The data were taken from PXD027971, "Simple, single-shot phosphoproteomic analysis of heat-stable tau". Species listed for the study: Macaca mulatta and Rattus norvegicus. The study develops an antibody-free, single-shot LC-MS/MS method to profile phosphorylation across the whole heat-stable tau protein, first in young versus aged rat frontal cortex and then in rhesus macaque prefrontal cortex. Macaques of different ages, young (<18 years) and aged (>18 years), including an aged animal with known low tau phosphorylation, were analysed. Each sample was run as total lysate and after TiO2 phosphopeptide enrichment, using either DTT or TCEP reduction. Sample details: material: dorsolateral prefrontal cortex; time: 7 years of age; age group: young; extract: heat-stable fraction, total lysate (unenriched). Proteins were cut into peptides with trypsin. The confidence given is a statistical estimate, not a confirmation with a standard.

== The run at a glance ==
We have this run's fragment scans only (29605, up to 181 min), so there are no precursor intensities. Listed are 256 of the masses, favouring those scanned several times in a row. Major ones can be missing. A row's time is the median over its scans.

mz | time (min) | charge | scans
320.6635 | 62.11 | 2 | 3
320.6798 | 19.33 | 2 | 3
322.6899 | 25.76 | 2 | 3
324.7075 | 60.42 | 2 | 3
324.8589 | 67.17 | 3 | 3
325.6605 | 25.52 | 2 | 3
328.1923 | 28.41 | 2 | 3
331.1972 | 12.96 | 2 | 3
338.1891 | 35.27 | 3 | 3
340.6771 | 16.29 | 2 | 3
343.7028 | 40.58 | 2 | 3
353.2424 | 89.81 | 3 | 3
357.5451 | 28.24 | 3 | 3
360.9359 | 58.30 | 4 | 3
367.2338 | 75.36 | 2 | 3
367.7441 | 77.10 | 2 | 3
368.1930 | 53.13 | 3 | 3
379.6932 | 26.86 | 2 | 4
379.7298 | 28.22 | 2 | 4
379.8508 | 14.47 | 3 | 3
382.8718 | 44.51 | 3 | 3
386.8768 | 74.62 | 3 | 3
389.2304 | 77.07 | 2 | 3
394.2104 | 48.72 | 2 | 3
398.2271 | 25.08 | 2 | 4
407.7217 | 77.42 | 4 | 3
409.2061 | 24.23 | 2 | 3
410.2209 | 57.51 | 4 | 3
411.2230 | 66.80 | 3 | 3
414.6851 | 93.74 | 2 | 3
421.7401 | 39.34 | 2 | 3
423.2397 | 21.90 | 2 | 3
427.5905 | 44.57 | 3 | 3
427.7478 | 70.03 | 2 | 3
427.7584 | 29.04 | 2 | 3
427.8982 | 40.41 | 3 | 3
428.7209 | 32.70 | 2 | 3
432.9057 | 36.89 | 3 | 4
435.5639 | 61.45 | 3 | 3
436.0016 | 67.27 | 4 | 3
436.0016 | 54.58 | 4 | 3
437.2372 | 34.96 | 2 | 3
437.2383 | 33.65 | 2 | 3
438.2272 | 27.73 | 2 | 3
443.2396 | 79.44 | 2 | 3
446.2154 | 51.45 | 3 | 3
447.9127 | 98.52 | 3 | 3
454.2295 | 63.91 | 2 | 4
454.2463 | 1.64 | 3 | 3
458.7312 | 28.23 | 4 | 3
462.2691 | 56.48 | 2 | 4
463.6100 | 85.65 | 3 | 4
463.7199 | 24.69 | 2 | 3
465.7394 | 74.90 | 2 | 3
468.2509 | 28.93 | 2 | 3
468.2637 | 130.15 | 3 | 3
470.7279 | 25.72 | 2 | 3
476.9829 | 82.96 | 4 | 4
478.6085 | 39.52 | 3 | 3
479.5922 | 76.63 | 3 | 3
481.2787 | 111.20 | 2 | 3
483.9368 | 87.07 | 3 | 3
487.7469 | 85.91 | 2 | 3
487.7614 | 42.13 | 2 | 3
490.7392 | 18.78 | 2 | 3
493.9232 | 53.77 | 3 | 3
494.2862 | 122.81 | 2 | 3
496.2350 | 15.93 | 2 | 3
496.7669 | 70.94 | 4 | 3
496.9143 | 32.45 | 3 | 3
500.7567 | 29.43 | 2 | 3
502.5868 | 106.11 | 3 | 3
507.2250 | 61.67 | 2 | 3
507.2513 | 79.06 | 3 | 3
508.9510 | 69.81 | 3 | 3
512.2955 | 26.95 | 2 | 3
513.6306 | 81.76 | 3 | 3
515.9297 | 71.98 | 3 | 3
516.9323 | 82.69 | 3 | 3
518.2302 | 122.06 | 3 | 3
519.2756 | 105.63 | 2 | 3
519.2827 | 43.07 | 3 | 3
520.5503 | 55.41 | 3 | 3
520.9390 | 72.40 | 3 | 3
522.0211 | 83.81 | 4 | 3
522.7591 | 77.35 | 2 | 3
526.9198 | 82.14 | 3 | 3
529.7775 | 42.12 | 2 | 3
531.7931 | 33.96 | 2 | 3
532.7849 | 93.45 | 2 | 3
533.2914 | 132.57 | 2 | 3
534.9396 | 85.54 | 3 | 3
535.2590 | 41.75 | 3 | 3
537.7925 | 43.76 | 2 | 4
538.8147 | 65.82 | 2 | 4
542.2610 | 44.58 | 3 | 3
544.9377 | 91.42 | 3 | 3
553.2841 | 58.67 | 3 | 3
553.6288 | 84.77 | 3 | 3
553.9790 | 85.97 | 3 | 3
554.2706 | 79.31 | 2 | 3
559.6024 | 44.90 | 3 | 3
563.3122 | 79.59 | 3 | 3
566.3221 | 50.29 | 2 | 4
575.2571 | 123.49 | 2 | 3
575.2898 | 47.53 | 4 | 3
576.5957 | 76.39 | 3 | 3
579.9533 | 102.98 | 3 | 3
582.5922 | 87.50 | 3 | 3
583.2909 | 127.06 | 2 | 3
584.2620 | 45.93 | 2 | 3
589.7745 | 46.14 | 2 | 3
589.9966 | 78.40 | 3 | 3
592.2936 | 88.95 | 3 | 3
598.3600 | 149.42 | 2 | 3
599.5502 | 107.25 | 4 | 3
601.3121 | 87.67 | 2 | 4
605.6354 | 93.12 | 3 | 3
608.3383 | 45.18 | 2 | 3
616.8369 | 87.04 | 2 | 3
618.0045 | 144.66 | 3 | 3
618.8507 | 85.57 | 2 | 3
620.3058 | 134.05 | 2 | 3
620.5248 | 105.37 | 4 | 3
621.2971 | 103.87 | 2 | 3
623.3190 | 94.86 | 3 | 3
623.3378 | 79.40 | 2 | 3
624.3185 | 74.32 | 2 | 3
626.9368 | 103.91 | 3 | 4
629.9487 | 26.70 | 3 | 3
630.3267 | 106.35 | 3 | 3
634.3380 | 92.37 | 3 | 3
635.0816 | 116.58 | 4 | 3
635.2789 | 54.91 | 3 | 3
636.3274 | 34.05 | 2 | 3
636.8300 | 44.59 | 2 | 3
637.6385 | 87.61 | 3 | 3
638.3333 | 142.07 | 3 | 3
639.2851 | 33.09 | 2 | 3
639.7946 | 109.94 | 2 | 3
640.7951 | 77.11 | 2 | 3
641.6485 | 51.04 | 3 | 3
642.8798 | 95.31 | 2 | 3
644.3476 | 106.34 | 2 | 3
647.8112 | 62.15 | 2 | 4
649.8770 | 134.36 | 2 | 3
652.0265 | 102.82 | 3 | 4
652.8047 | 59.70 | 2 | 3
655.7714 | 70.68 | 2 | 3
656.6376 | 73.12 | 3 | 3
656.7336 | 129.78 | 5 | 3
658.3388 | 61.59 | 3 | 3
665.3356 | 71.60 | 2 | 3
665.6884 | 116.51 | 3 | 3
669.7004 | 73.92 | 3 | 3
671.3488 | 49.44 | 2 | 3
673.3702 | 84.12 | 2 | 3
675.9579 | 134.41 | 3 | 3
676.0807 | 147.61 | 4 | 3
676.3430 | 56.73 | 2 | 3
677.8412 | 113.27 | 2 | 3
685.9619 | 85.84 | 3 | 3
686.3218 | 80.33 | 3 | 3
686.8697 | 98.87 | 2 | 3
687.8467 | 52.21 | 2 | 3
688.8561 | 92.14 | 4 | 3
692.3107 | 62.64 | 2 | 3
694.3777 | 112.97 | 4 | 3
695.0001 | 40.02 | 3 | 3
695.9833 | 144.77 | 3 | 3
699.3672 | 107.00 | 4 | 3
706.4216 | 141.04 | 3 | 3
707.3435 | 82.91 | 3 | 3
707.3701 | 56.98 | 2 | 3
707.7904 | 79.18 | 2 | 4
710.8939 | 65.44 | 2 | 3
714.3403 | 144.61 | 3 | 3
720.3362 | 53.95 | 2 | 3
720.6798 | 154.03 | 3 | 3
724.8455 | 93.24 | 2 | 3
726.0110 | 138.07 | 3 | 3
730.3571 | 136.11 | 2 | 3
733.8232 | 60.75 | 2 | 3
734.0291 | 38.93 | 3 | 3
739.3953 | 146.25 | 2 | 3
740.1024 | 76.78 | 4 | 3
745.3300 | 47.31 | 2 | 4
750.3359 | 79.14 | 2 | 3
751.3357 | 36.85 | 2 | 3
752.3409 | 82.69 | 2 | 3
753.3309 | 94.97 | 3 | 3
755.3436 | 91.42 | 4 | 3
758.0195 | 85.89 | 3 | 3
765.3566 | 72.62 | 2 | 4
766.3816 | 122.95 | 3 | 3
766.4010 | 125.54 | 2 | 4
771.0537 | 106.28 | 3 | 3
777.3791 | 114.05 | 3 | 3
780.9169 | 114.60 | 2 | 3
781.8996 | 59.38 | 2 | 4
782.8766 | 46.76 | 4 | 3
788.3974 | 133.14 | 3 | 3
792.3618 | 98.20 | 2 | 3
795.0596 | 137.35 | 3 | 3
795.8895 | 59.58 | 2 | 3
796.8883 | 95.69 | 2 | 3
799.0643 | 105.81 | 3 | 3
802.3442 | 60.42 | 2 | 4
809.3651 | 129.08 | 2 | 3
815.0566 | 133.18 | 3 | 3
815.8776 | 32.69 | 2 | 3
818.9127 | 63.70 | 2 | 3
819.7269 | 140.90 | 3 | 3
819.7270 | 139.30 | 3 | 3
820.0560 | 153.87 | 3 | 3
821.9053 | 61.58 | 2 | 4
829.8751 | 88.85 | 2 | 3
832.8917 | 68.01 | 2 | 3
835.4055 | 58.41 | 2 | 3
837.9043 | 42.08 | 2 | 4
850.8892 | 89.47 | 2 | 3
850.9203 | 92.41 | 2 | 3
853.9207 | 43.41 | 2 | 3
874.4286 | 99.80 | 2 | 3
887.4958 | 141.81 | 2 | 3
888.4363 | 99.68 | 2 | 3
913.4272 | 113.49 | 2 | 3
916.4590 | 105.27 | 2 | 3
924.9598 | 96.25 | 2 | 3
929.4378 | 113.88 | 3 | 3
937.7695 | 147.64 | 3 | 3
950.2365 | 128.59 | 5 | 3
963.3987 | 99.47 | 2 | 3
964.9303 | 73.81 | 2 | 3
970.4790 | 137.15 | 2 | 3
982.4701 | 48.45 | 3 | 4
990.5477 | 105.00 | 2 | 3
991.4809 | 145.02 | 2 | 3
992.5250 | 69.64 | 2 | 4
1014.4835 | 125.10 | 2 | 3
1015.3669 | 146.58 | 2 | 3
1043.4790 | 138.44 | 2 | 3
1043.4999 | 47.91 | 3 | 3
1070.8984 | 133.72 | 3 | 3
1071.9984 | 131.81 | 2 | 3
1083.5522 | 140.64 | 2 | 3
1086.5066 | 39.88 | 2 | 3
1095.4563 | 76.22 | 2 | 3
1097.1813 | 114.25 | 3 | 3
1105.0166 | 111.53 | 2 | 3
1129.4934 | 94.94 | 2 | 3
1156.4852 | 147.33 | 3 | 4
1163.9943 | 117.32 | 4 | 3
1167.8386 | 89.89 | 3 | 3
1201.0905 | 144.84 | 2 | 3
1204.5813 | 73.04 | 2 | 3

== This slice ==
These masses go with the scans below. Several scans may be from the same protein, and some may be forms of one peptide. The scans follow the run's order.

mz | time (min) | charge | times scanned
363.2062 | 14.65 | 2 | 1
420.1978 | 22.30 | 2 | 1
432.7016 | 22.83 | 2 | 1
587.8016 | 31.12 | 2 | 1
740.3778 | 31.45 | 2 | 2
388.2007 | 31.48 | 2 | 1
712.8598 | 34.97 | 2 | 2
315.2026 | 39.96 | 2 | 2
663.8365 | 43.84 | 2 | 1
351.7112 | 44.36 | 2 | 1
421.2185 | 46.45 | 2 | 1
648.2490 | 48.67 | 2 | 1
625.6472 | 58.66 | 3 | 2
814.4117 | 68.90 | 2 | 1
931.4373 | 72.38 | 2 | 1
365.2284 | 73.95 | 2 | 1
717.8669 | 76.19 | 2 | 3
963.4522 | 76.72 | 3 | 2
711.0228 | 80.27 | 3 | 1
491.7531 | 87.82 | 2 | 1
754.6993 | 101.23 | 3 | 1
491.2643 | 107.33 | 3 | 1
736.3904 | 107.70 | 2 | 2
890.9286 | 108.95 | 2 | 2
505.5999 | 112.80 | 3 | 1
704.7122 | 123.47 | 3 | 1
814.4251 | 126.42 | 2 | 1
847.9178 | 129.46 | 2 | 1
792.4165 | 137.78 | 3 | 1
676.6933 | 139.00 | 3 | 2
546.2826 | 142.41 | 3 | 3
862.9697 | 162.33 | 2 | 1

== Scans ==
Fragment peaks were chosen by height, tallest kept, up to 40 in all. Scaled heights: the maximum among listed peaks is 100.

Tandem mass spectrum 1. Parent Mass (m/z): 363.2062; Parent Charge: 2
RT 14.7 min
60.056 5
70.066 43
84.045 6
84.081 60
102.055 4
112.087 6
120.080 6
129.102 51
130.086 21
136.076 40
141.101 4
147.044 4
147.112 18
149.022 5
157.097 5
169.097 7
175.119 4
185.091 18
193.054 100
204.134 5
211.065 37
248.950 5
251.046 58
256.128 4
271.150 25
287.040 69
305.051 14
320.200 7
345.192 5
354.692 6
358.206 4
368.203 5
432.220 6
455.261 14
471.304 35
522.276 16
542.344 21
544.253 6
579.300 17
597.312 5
Match: RNPPGGK
Chance of being right: 0.98
Fragment ions: 70.066 (immonium P), 84.081 (immonium K-NH3), 112.087 (immonium R-NH3), 129.102 (y1-H2O), 130.086 (y1-NH3), 147.112 (y1), 204.134 (y2), 271.150 (b2), 354.692 (precursor-NH3++), 358.206 (y4), 368.203 (b3), 455.261 (y5), 522.276 (b5), 579.300 (b6)

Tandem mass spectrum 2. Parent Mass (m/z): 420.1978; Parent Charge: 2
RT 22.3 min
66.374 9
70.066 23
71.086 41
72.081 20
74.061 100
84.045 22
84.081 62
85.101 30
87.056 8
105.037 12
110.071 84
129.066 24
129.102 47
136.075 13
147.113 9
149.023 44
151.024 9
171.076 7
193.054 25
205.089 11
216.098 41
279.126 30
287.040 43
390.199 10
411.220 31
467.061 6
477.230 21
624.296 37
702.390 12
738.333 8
Match: TNFSNEK
Chance of being right: 0.99
Fragment ions: 74.061 (a1), 84.045 (immonium E-H2O), 84.081 (immonium K-NH3), 87.056 (immonium N), 129.102 (y1-H2O), 147.113 (y1), 216.098 (b2), 390.199 (y3), 477.230 (y4), 624.296 (y5), 738.333 (y6)

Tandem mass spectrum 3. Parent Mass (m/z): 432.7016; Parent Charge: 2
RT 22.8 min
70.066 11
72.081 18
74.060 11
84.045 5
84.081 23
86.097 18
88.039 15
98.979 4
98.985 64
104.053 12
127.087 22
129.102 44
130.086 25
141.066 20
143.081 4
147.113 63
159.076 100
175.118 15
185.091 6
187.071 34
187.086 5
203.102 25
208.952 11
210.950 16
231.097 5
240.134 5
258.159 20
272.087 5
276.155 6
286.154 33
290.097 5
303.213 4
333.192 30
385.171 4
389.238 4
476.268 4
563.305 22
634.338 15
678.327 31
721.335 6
Match: DADSSIEK
Chance of being right: 0.99
Fragment ions: 84.045 (immonium E-H2O), 84.081 (immonium K-NH3), 86.097 (immonium L/I), 88.039 (a1), 129.102 (y1-H2O), 130.086 (y1-NH3), 147.113 (y1), 159.076 (a2), 187.071 (b2), 272.087 (internal DSS-H2O), 276.155 (y2), 290.097 (internal DSS), 389.238 (y3), 476.268 (y4), 563.305 (y5), 678.327 (y6)

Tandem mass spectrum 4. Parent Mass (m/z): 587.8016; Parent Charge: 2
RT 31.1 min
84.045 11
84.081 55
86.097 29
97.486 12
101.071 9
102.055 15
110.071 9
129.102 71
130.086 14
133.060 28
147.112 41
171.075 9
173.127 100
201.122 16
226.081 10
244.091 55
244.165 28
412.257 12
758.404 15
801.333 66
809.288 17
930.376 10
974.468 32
Match: TVTDSTSAPAPK
Chance of being right: 0.90
Fragment ions: 84.081 (immonium K-NH3), 129.102 (y1-H2O), 130.086 (y1-NH3), 147.112 (y1), 173.127 (a2), 201.122 (b2), 244.165 (y2), 412.257 (y4), 758.404 (y8), 974.468 (y10)

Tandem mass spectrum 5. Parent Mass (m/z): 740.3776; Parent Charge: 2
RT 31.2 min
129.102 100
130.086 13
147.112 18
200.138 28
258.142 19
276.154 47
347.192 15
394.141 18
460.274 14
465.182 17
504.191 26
Match: KAQPAQPADEPAEK
Chance of being right: 0.35
Fragment ions: 129.102 (y1-H2O), 130.086 (y1-NH3), 147.112 (y1), 200.138 (b2), 258.142 (y2-H2O), 276.154 (y2), 347.192 (y3)

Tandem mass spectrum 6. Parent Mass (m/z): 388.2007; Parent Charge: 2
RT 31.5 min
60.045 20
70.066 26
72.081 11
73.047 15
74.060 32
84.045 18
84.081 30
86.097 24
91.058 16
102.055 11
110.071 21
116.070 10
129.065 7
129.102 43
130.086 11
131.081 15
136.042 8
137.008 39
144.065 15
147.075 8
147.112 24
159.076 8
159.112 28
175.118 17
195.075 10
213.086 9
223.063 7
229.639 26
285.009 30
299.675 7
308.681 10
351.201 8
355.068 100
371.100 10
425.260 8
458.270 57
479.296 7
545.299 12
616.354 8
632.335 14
Match: [Acetyl]-TSSPVSR
Chance of being right: 0.99
Fragment ions: 60.045 (immonium S), 70.066 (immonium P), 72.081 (immonium V), 74.060 (immonium T), 116.070 (a1), 144.065 (b1), 175.118 (y1), 213.086 (b2-H2O), 229.639 (y4++), 458.270 (y4), 545.299 (y5), 632.335 (y6)

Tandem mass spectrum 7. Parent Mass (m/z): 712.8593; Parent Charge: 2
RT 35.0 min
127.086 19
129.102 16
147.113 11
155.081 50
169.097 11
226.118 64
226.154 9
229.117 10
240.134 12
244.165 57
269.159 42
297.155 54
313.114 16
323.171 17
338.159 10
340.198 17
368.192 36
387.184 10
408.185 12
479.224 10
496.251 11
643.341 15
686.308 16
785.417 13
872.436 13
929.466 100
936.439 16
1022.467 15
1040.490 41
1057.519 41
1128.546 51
Match: GPAAAQGSAAAQAEPK
Chance of being right: 0.99
Fragment ions: 127.086 (a2), 129.102 (y1-H2O), 147.113 (y1), 155.081 (b2), 169.097 (internal PA), 226.118 (b3), 226.154 (y2-H2O), 240.134 (internal PAA), 244.165 (y2), 269.159 (a4), 297.155 (b4), 340.198 (a5), 368.192 (b5), 479.224 (b6-NH3), 496.251 (b6), 643.341 (y6), 785.417 (y8), 872.436 (y9), 929.466 (y10), 1040.490 (y11-NH3), 1057.519 (y11), 1128.546 (y12)

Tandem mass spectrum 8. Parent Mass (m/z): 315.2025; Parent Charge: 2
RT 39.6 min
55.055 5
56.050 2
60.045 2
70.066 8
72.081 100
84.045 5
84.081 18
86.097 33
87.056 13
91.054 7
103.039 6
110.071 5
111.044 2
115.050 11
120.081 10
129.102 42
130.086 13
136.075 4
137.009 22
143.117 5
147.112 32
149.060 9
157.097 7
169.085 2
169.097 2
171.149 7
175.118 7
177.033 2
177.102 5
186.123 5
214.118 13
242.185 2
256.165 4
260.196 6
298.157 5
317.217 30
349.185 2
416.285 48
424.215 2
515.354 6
Match: GGVVGIK
Chance of being right: 0.85
Fragment ions: 72.081 (immonium V), 84.081 (immonium K-NH3), 86.097 (immonium L/I), 87.056 (a2), 115.050 (b2), 129.102 (y1-H2O), 130.086 (y1-NH3), 147.112 (y1), 157.097 (internal GV), 186.123 (a3), 214.118 (b3), 242.185 (y2-H2O), 256.165 (internal GVV), 260.196 (y2), 317.217 (y3), 416.285 (y4), 515.354 (y5)

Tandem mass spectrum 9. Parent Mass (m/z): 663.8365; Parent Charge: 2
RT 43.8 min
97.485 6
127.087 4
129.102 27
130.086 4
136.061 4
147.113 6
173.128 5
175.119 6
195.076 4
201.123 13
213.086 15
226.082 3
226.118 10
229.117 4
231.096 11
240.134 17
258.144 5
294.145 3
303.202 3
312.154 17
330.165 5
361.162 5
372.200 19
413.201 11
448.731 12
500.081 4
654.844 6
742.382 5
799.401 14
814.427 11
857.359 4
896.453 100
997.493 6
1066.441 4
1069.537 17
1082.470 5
Match: ETVTPGPNVQER
Chance of being right: 0.99
Fragment ions: 173.128 (internal TV-CO), 175.119 (y1), 201.123 (internal TV), 213.086 (b2-H2O), 231.096 (b2), 312.154 (b3-H2O), 330.165 (b3), 413.201 (b4-H2O), 448.731 (y8++), 742.382 (y6), 799.401 (y7), 896.453 (y8), 997.493 (y9)

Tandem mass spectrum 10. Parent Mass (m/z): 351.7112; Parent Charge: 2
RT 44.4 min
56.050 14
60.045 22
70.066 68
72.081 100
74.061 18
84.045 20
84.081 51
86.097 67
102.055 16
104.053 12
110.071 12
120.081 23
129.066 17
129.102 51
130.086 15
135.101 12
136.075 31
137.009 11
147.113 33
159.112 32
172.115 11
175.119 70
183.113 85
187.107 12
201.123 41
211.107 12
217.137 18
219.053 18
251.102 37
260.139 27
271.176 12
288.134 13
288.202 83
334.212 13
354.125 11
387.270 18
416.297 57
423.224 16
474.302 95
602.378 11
Match: unknown

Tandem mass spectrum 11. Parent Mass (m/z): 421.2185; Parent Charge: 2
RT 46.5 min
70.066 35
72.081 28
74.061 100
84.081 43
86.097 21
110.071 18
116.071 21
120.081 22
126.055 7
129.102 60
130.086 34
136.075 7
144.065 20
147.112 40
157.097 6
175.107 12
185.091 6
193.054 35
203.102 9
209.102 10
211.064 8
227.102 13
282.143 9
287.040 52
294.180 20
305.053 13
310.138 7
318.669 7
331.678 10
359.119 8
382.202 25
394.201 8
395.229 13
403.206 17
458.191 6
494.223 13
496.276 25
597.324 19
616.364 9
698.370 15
Match: [Acetyl]-TTTTTFK
Chance of being right: 0.99
Fragment ions: 74.061 (immonium T), 84.081 (immonium K-NH3), 116.071 (a1), 120.081 (immonium F), 129.102 (y1-H2O), 130.086 (y1-NH3), 144.065 (b1), 147.112 (y1), 227.102 (b2-H2O), 294.180 (y2), 395.229 (y3), 496.276 (y4), 597.324 (y5), 698.370 (y6)

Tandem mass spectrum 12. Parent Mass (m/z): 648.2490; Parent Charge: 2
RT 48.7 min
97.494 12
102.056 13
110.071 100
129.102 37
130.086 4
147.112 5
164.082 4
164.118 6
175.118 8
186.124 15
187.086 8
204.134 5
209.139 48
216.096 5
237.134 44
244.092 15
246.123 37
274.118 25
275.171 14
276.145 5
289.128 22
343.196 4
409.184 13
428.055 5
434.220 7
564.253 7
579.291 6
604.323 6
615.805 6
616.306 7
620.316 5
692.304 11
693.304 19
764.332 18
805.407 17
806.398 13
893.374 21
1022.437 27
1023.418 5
Match: unidentified

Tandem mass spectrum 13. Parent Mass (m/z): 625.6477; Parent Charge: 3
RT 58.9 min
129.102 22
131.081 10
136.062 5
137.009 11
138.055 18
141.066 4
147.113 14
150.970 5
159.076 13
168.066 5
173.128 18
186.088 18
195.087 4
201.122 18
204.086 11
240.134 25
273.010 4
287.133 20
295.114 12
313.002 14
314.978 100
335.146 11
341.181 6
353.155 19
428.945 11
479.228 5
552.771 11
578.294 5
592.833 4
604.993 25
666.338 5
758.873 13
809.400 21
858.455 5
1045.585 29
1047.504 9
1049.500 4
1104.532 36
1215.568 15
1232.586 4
Match: GTVTGQVQGPEDKVNSMK
Chance of being right: 0.99
Fragment ions: 129.102 (y1-H2O), 131.081 (a2), 141.066 (b2-H2O), 147.113 (y1), 159.076 (b2), 240.134 (b3-H2O), 287.133 (internal TGQ), 341.181 (b4-H2O), 479.228 (y4), 552.771 (y10++), 578.294 (y5), 666.338 (y12++), 758.873 (y14++), 809.400 (y15++), 1047.504 (y9), 1104.532 (y10), 1215.568 (y11-NH3), 1232.586 (y11)

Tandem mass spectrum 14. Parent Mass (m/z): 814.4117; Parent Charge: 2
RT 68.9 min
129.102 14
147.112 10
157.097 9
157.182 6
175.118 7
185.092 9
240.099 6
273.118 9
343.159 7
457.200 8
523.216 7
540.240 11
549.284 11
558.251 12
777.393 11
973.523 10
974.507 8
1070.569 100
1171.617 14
Match: SPTGNTPPVIDSVSEK
Chance of being right: 0.99
Fragment ions: 129.102 (y1-H2O), 147.112 (y1), 157.097 (a2), 185.092 (b2), 273.118 (internal TGN), 343.159 (b4), 457.200 (b5), 540.240 (b6-H2O), 549.284 (y5), 558.251 (b6), 777.393 (y7), 973.523 (y9), 1070.569 (y10), 1171.617 (y11)

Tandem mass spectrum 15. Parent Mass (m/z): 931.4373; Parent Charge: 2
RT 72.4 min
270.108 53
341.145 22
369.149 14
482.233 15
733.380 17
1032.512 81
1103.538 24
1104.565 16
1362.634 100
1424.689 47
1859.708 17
Match: GSGGGALGSDAPAMTSSPVSR
Chance of being right: 0.60
Fragment ions: 369.149 (b6-H2O), 482.233 (b7-H2O), 733.380 (y7), 1032.512 (y10), 1103.538 (y11), 1362.634 (y14)

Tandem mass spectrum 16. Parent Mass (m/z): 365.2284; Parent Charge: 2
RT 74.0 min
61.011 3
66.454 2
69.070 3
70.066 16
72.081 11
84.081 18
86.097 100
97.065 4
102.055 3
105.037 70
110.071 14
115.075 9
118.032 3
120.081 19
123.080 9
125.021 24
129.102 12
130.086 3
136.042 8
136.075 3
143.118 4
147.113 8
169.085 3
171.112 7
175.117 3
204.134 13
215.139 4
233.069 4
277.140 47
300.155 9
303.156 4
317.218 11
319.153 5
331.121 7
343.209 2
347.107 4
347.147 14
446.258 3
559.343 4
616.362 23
Match: LGLELGK
Chance of being right: 0.50
Competing matches: LGIEIGK [0.50]
The I/L forms fit the peaks equally well.
Fragment ions, assuming the first: 84.081 (immonium K-NH3), 86.097 (immonium L/I), 102.055 (immonium E), 129.102 (y1-H2O), 130.086 (y1-NH3), 143.118 (a2), 147.113 (y1), 171.112 (b2), 204.134 (y2), 300.155 (internal GLE), 317.218 (y3), 446.258 (y4), 559.343 (y5), 616.362 (y6)

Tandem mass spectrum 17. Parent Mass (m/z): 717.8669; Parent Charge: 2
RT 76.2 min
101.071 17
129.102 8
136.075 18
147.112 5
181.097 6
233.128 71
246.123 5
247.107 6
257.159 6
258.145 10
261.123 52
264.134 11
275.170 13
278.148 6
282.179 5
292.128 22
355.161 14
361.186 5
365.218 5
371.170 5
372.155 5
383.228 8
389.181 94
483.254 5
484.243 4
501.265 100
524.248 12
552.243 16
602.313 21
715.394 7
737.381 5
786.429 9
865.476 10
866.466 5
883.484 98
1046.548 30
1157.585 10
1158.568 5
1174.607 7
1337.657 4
Match: PYQYPALTPEQK
Chance of being right: 0.99
Fragment ions: 101.071 (immonium Q), 129.102 (y1-H2O), 136.075 (immonium Y), 147.112 (y1), 233.128 (a2), 257.159 (y2-H2O), 258.145 (y2-NH3), 261.123 (b2), 264.134 (internal YQ-CO), 275.170 (y2), 282.179 (internal PAL), 292.128 (internal YQ), 355.161 (internal PEQ), 361.186 (a3), 371.170 (b3-H2O), 372.155 (b3-NH3), 383.228 (internal PALT), 389.181 (b3), 483.254 (y4-H2O), 484.243 (y4-NH3), 501.265 (y4), 524.248 (a4), 552.243 (b4), 602.313 (y5), 715.394 (y6), 786.429 (y7), 865.476 (y8-H2O), 866.466 (y8-NH3), 883.484 (y8), 1046.548 (y9), 1157.585 (y10-NH3), 1174.607 (y10), 1337.657 (y11)

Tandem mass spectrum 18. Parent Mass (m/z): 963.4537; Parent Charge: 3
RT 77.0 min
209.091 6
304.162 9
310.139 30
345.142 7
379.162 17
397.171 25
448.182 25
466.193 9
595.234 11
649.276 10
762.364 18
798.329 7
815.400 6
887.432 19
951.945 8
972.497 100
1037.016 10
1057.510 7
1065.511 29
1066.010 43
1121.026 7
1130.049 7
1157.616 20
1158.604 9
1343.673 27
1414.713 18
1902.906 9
Match: EPTSSEQGGLEGSGSAAGEGKPILSEEER
Chance of being right: 0.90
Fragment ions: 209.091 (b2-H2O), 304.162 (y2), 310.139 (b3-H2O), 345.142 (internal SEQ), 397.171 (b4-H2O), 649.276 (y5), 762.364 (y6), 798.329 (b8-H2O), 815.400 (y16++), 887.432 (y18++), 951.945 (y19++), 972.497 (y8), 1037.016 (y21++), 1065.511 (y22++), 1066.010 (y22++ 13C), 1121.026 (y23-NH3++), 1157.616 (y10), 1343.673 (y12), 1414.713 (y13), 1902.906 (y19)

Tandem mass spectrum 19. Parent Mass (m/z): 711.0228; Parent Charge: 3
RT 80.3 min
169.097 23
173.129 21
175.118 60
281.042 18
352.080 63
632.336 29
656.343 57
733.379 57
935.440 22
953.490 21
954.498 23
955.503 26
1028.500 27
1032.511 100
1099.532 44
Match: LRGSGGGALGSDAPAMTSSPVSR
Chance of being right: 0.90
Fragment ions: 169.097 (internal AP), 175.118 (y1), 632.336 (y6), 656.343 (b8), 733.379 (y7), 935.440 (y9), 1028.500 (b12), 1032.511 (y10), 1099.532 (b13)

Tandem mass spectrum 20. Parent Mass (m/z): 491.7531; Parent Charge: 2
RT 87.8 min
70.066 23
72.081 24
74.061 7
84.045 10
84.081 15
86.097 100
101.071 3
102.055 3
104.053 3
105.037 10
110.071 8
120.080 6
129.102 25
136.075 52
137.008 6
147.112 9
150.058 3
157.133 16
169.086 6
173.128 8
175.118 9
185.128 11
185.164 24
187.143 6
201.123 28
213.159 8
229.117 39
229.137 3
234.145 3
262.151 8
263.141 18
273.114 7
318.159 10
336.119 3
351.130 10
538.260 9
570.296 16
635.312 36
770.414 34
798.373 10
Match: ALYPFESR
Chance of being right: 0.99
Fragment ions: 70.066 (immonium P), 84.045 (immonium E-H2O), 86.097 (immonium L/I), 102.055 (immonium E), 120.080 (immonium F), 136.075 (immonium Y), 157.133 (a2), 175.118 (y1), 185.128 (b2), 262.151 (y2), 318.159 (y5++), 538.260 (y4), 635.312 (y5), 798.373 (y6)

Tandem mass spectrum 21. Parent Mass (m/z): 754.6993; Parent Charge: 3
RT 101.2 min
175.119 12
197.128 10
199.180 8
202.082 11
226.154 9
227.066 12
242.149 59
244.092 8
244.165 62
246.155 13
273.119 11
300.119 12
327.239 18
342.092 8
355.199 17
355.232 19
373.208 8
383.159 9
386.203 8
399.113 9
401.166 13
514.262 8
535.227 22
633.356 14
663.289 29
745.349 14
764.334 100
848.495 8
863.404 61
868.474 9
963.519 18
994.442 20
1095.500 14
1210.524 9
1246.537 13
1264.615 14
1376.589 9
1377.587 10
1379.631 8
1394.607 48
Match: GALILSNAQPSDTMVTQC[Carbamidomethyl]EAR
Chance of being right: 0.99
Fragment ions: 175.119 (y1), 202.082 (internal SN), 242.149 (b3), 246.155 (y2), 273.119 (internal SNA), 300.119 (internal PSD), 327.239 (a4), 355.232 (b4), 386.203 (internal LSNA), 401.166 (internal PSDT), 535.227 (y4), 663.289 (y5), 764.334 (y6), 863.404 (y7), 868.474 (b9), 994.442 (y8), 1095.500 (y9), 1210.524 (y10), 1376.589 (y12-H2O), 1377.587 (y12-NH3), 1394.607 (y12)

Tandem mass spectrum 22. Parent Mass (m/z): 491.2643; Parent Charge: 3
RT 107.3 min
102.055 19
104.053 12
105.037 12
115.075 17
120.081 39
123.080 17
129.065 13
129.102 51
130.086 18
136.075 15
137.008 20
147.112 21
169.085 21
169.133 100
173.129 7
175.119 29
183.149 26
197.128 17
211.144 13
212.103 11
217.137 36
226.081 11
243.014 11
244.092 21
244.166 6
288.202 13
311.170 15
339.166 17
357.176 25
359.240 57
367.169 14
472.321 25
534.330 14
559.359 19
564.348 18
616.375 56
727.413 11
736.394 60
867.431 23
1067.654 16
Match: ENLLEEQGSIALR
Chance of being right: 0.99
Fragment ions: 102.055 (a1), 175.119 (y1), 226.081 (b2-H2O), 244.092 (b2), 288.202 (y2), 339.166 (b3-H2O), 357.176 (b3), 359.240 (y3), 472.321 (y4), 559.359 (y5), 616.375 (y6), 727.413 (y7-NH3), 736.394 (precursor++)

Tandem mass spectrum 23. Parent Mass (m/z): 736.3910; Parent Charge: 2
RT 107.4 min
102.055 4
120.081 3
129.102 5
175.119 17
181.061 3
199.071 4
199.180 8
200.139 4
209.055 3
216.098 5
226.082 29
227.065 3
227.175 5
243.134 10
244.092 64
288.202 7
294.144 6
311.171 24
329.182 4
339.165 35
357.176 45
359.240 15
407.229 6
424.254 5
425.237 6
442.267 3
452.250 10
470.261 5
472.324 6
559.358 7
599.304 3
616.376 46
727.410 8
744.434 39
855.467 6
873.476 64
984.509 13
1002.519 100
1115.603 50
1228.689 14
Same neutral mass as scan 22, at another charge and at about the same time. Shared peaks include scan 22's b2, b3, y1, y2, y3, y4, y5 and y6.
Match: ENLLEEQGSIALR
Chance of being right: 0.99
Fragment ions: 102.055 (a1), 175.119 (y1), 199.180 (internal LL-CO), 216.098 (a2), 226.082 (b2-H2O), 227.065 (b2-NH3), 227.175 (internal LL), 243.134 (internal LE), 244.092 (b2), 288.202 (y2), 329.182 (a3), 339.165 (b3-H2O), 357.176 (b3), 359.240 (y3), 442.267 (a4), 452.250 (b4-H2O), 470.261 (b4), 472.324 (y4), 559.358 (y5), 599.304 (b5), 616.376 (y6), 727.410 (y7-NH3), 744.434 (y7), 855.467 (y8-H2O), 873.476 (y8), 984.509 (y9-H2O), 1002.519 (y9), 1115.603 (y10), 1228.689 (y11)

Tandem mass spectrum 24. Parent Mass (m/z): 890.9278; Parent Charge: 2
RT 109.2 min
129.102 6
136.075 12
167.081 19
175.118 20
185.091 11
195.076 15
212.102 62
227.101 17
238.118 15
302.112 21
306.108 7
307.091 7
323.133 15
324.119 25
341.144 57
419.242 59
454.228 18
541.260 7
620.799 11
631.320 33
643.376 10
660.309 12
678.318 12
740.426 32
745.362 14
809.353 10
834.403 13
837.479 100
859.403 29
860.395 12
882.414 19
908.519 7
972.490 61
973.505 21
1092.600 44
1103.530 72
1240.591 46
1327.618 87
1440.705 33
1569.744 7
Match: NPEISHMLNNPDIMR
Chance of being right: 0.99
Fragment ions: 175.118 (y1), 195.076 (b2-NH3), 212.102 (b2), 227.101 (internal PE), 323.133 (b3-H2O), 324.119 (b3-NH3), 341.144 (b3), 419.242 (y3), 454.228 (b4), 541.260 (b5), 620.799 (y10++), 631.320 (y5), 660.309 (b6-H2O), 678.318 (b6), 745.362 (y6), 809.353 (b7), 859.403 (y7), 882.414 (precursor-NH3++), 972.490 (y8), 1103.530 (y9), 1240.591 (y10), 1327.618 (y11), 1440.705 (y12), 1569.744 (y13)

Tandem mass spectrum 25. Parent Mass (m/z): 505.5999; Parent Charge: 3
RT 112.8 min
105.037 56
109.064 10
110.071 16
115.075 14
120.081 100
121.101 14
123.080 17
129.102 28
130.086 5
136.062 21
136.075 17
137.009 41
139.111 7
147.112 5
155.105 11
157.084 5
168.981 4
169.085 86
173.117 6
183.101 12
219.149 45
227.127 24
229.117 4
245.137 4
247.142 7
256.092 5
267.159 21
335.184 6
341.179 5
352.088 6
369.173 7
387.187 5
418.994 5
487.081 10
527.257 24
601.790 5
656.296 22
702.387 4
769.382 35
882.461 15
Match: FVLDSAILEGGHEK
Chance of being right: 0.90
Fragment ions: 110.071 (immonium H), 120.081 (immonium F), 129.102 (y1-H2O), 130.086 (y1-NH3), 147.112 (y1), 219.149 (a2), 247.142 (b2), 387.187 (internal LDSA), 527.257 (y5), 656.296 (y6), 769.382 (y7), 882.461 (y8)

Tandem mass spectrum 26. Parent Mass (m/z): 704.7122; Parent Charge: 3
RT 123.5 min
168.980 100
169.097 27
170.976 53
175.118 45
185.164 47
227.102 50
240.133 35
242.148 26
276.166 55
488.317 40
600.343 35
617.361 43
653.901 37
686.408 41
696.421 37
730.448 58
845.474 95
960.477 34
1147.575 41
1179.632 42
Match: EKPAPELSLSSQDLELVTR
Chance of being right: 0.90
Fragment ions: 169.097 (b3-H2O++), 175.118 (y1), 227.102 (internal PE), 240.133 (b2-H2O), 276.166 (y2), 488.317 (y4), 600.343 (y5-NH3), 617.361 (y5), 730.448 (y6), 845.474 (y7), 1147.575 (y10)

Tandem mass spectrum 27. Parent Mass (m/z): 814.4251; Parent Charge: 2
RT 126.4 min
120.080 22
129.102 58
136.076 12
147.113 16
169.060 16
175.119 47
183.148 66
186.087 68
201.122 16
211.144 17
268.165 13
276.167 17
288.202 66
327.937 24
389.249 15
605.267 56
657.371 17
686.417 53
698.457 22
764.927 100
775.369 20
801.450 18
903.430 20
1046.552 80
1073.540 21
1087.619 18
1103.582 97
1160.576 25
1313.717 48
Match: GQEPIGPSALQFDLR
Chance of being right: 0.90
Fragment ions: 120.080 (immonium F), 169.060 (b2-NH3), 175.119 (y1), 183.148 (internal PI-CO), 186.087 (b2), 211.144 (internal PI), 268.165 (internal PIG), 288.202 (y2), 1046.552 (y9), 1103.582 (y10), 1313.717 (y12)

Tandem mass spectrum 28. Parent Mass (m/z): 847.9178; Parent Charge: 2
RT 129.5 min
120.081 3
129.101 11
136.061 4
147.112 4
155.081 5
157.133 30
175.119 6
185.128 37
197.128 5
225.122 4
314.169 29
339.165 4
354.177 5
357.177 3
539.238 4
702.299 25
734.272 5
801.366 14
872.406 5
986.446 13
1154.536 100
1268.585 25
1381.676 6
Match: AIELNPANAVYFCNR
Chance of being right: 0.99
Fragment ions: 120.081 (immonium F), 157.133 (a2), 175.119 (y1), 185.128 (b2), 314.169 (b3), 339.165 (internal ELN-H2O), 354.177 (internal PANA), 357.177 (internal ELN), 539.238 (y4), 702.299 (y5), 801.366 (y6), 872.406 (y7), 986.446 (y8), 1154.536 (y10), 1268.585 (y11), 1381.676 (y12)

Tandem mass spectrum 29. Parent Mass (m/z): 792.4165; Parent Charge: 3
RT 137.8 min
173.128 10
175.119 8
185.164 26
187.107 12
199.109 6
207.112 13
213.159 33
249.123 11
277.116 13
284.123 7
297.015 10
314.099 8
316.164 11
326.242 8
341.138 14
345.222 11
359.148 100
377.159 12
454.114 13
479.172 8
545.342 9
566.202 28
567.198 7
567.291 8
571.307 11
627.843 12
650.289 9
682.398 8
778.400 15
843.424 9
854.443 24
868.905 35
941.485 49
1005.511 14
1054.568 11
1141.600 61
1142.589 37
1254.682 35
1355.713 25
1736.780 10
Match: none found

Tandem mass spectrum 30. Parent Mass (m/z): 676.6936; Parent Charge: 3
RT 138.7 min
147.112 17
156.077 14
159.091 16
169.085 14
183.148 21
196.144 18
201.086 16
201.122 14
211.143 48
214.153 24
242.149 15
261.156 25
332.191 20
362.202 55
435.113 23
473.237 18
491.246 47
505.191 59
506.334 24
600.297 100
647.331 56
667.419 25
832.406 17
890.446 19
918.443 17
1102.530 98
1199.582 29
Match: ASPLVTLFPPSSEELQANK
Chance of being right: 0.90
Fragment ions: 147.112 (y1), 261.156 (y2), 332.191 (y3), 600.297 (y11++), 918.443 (y8), 1102.530 (y10), 1199.582 (y11)

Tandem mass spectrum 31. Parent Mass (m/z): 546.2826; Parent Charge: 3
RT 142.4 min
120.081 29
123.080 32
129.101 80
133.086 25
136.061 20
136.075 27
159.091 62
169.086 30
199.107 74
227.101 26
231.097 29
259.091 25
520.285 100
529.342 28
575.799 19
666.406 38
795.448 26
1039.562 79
Match: EELPEPFEHLLQR
Chance of being right: 0.90
Fragment ions: 120.081 (immonium F), 199.107 (internal PE-CO), 227.101 (internal PE), 231.097 (a2), 259.091 (b2), 520.285 (y8++), 529.342 (y4), 575.799 (y9-H2O++), 666.406 (y5), 795.448 (y6), 1039.562 (y8)

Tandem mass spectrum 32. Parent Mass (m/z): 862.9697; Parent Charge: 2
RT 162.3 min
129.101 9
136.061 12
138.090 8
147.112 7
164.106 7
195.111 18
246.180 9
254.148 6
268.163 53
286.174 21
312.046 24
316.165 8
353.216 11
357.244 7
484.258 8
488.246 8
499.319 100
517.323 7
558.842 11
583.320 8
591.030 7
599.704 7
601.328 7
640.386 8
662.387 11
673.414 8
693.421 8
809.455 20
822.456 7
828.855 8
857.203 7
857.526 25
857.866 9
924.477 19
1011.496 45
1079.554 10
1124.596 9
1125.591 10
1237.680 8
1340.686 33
Match: ATLVCLISDFYPGVVK
Chance of being right: 0.99
Fragment ions: 129.101 (y1-H2O), 147.112 (y1), 246.180 (y2), 254.148 (internal PGV), 268.163 (b3-H2O), 286.174 (b3), 316.165 (internal LVC), 353.216 (internal PGVV), 488.246 (b5), 499.319 (y5), 583.320 (b6-H2O), 601.328 (b6), 662.387 (y6), 809.455 (y7), 924.477 (y8), 1011.496 (y9), 1124.596 (y10), 1125.591 (y10 13C), 1237.680 (y11), 1340.686 (y12)

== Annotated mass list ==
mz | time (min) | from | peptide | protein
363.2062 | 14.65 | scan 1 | RNPPGGK | HN1
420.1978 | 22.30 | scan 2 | TNFSNEK | ACYP2
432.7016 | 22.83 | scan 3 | DADSSIEK | TAC1
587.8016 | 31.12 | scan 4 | TVTDSTSAPAPK | ITSN1
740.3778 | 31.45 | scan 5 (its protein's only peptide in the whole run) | KAQPAQPADEPAEK (only a guess) | PSMA1, if the peptide is right (rests on one peptide)
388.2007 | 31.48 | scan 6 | [Acetyl]-TSSPVSR | Protein FAM195B (G7NHA3)
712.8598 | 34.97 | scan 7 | GPAAAQGSAAAQAEPK | UBQLN2
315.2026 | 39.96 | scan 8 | GGVVGIK | ALDOA
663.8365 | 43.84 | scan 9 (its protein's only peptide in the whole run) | ETVTPGPNVQER | PALMD (rests on one peptide)
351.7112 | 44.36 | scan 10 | unassigned | -
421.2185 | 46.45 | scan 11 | [Acetyl]-TTTTTFK | HN1
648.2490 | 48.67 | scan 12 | unassigned | -
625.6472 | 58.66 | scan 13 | GTVTGQVQGPEDKVNSMK | ACYP2
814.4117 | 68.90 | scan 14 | SPTGNTPPVIDSVSEK | Adenomatous polyposis coli protein (G7MVJ3)
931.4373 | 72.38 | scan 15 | GSGGGALGSDAPAMTSSPVSR (uncertain) | Protein FAM195B (G7NHA3), if the peptide is right
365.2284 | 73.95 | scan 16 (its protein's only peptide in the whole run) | LGLELGK (I or L uncertain) | Prps1 (or a close relative) (rests on one peptide)
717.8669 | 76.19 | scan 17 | PYQYPALTPEQK | ALDOA
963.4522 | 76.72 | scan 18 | EPTSSEQGGLEGSGSAAGEGKPILSEEER | UBXN1
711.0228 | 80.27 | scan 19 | LRGSGGGALGSDAPAMTSSPVSR | Protein FAM195B (G7NHA3)
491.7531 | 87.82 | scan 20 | ALYPFESR | ITSN1
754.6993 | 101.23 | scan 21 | GALILSNAQPSDTMVTQC[Carbamidomethyl]EAR | L1CAM
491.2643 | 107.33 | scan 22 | ENLLEEQGSIALR | SPTAN1
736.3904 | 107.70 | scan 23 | ENLLEEQGSIALR | SPTAN1
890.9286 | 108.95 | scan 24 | NPEISHMLNNPDIMR | a variant or close relative of UBQLN2
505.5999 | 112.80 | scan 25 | FVLDSAILEGGHEK | PrdX deacylase domain-containing protein 1 (F6QKH0)
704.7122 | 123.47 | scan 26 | EKPAPELSLSSQDLELVTR | DFFA
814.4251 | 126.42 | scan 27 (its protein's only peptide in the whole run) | GQEPIGPSALQFDLR | TCF25 (rests on one peptide)
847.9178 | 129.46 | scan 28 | AIELNPANAVYFCNR | SGTA
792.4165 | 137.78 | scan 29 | unassigned | -
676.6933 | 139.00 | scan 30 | ASPLVTLFPPSSEELQANK | Ig-like domain-containing protein (F7GMK4)
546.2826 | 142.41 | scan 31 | EELPEPFEHLLQR | TAC1
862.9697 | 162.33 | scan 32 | ATLVCLISDFYPGVVK | Ig-like domain-containing protein (F7GMK4)

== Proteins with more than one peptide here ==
- Scans 1 and 11: 2 peptides of HN1 (HN1, H9EQP6). These scans cover residues 2-8 and 142-148 of its 154 residues.
- Scans 2 and 13: 2 peptides of Acylphosphatase (ACYP2, A0A1D5RJS7). These scans cover residues 74-91 and 107-113 of its 127 residues.
- Scans 3 and 31: 2 peptides of Protachykinin-1 (TAC1, A0A5F8ABH7). These scans cover residues 159-171 and 189-196 of its 246 residues.
- Scans 4 and 20: 2 peptides of Intersectin-1 (ITSN1, A0A1D5Q3A8). These scans cover residues 746-753 and 814-825 of its 1720 residues.
- Scans 6 and 19: 2 peptides of Protein FAM195B (EGK_09100, G7NHA3). These scans cover residues 8-30 of its 119 residues. Scan 15 may belong here too.
- Scans 7 and 24: 2 peptides of Ubiquilin-2 (UBQLN2, F6TBT9) or of its close relatives.
- Scans 8 and 17: 2 peptides of Fructose-bisphosphate aldolase (ALDOA, F6SYK0). These scans cover residues 56-67 and 156-162 of its 418 residues.
- Scans 30 and 32: 2 peptides of Ig-like domain-containing protein (F7GMK4). These scans cover residues 143-177 of its 348 residues.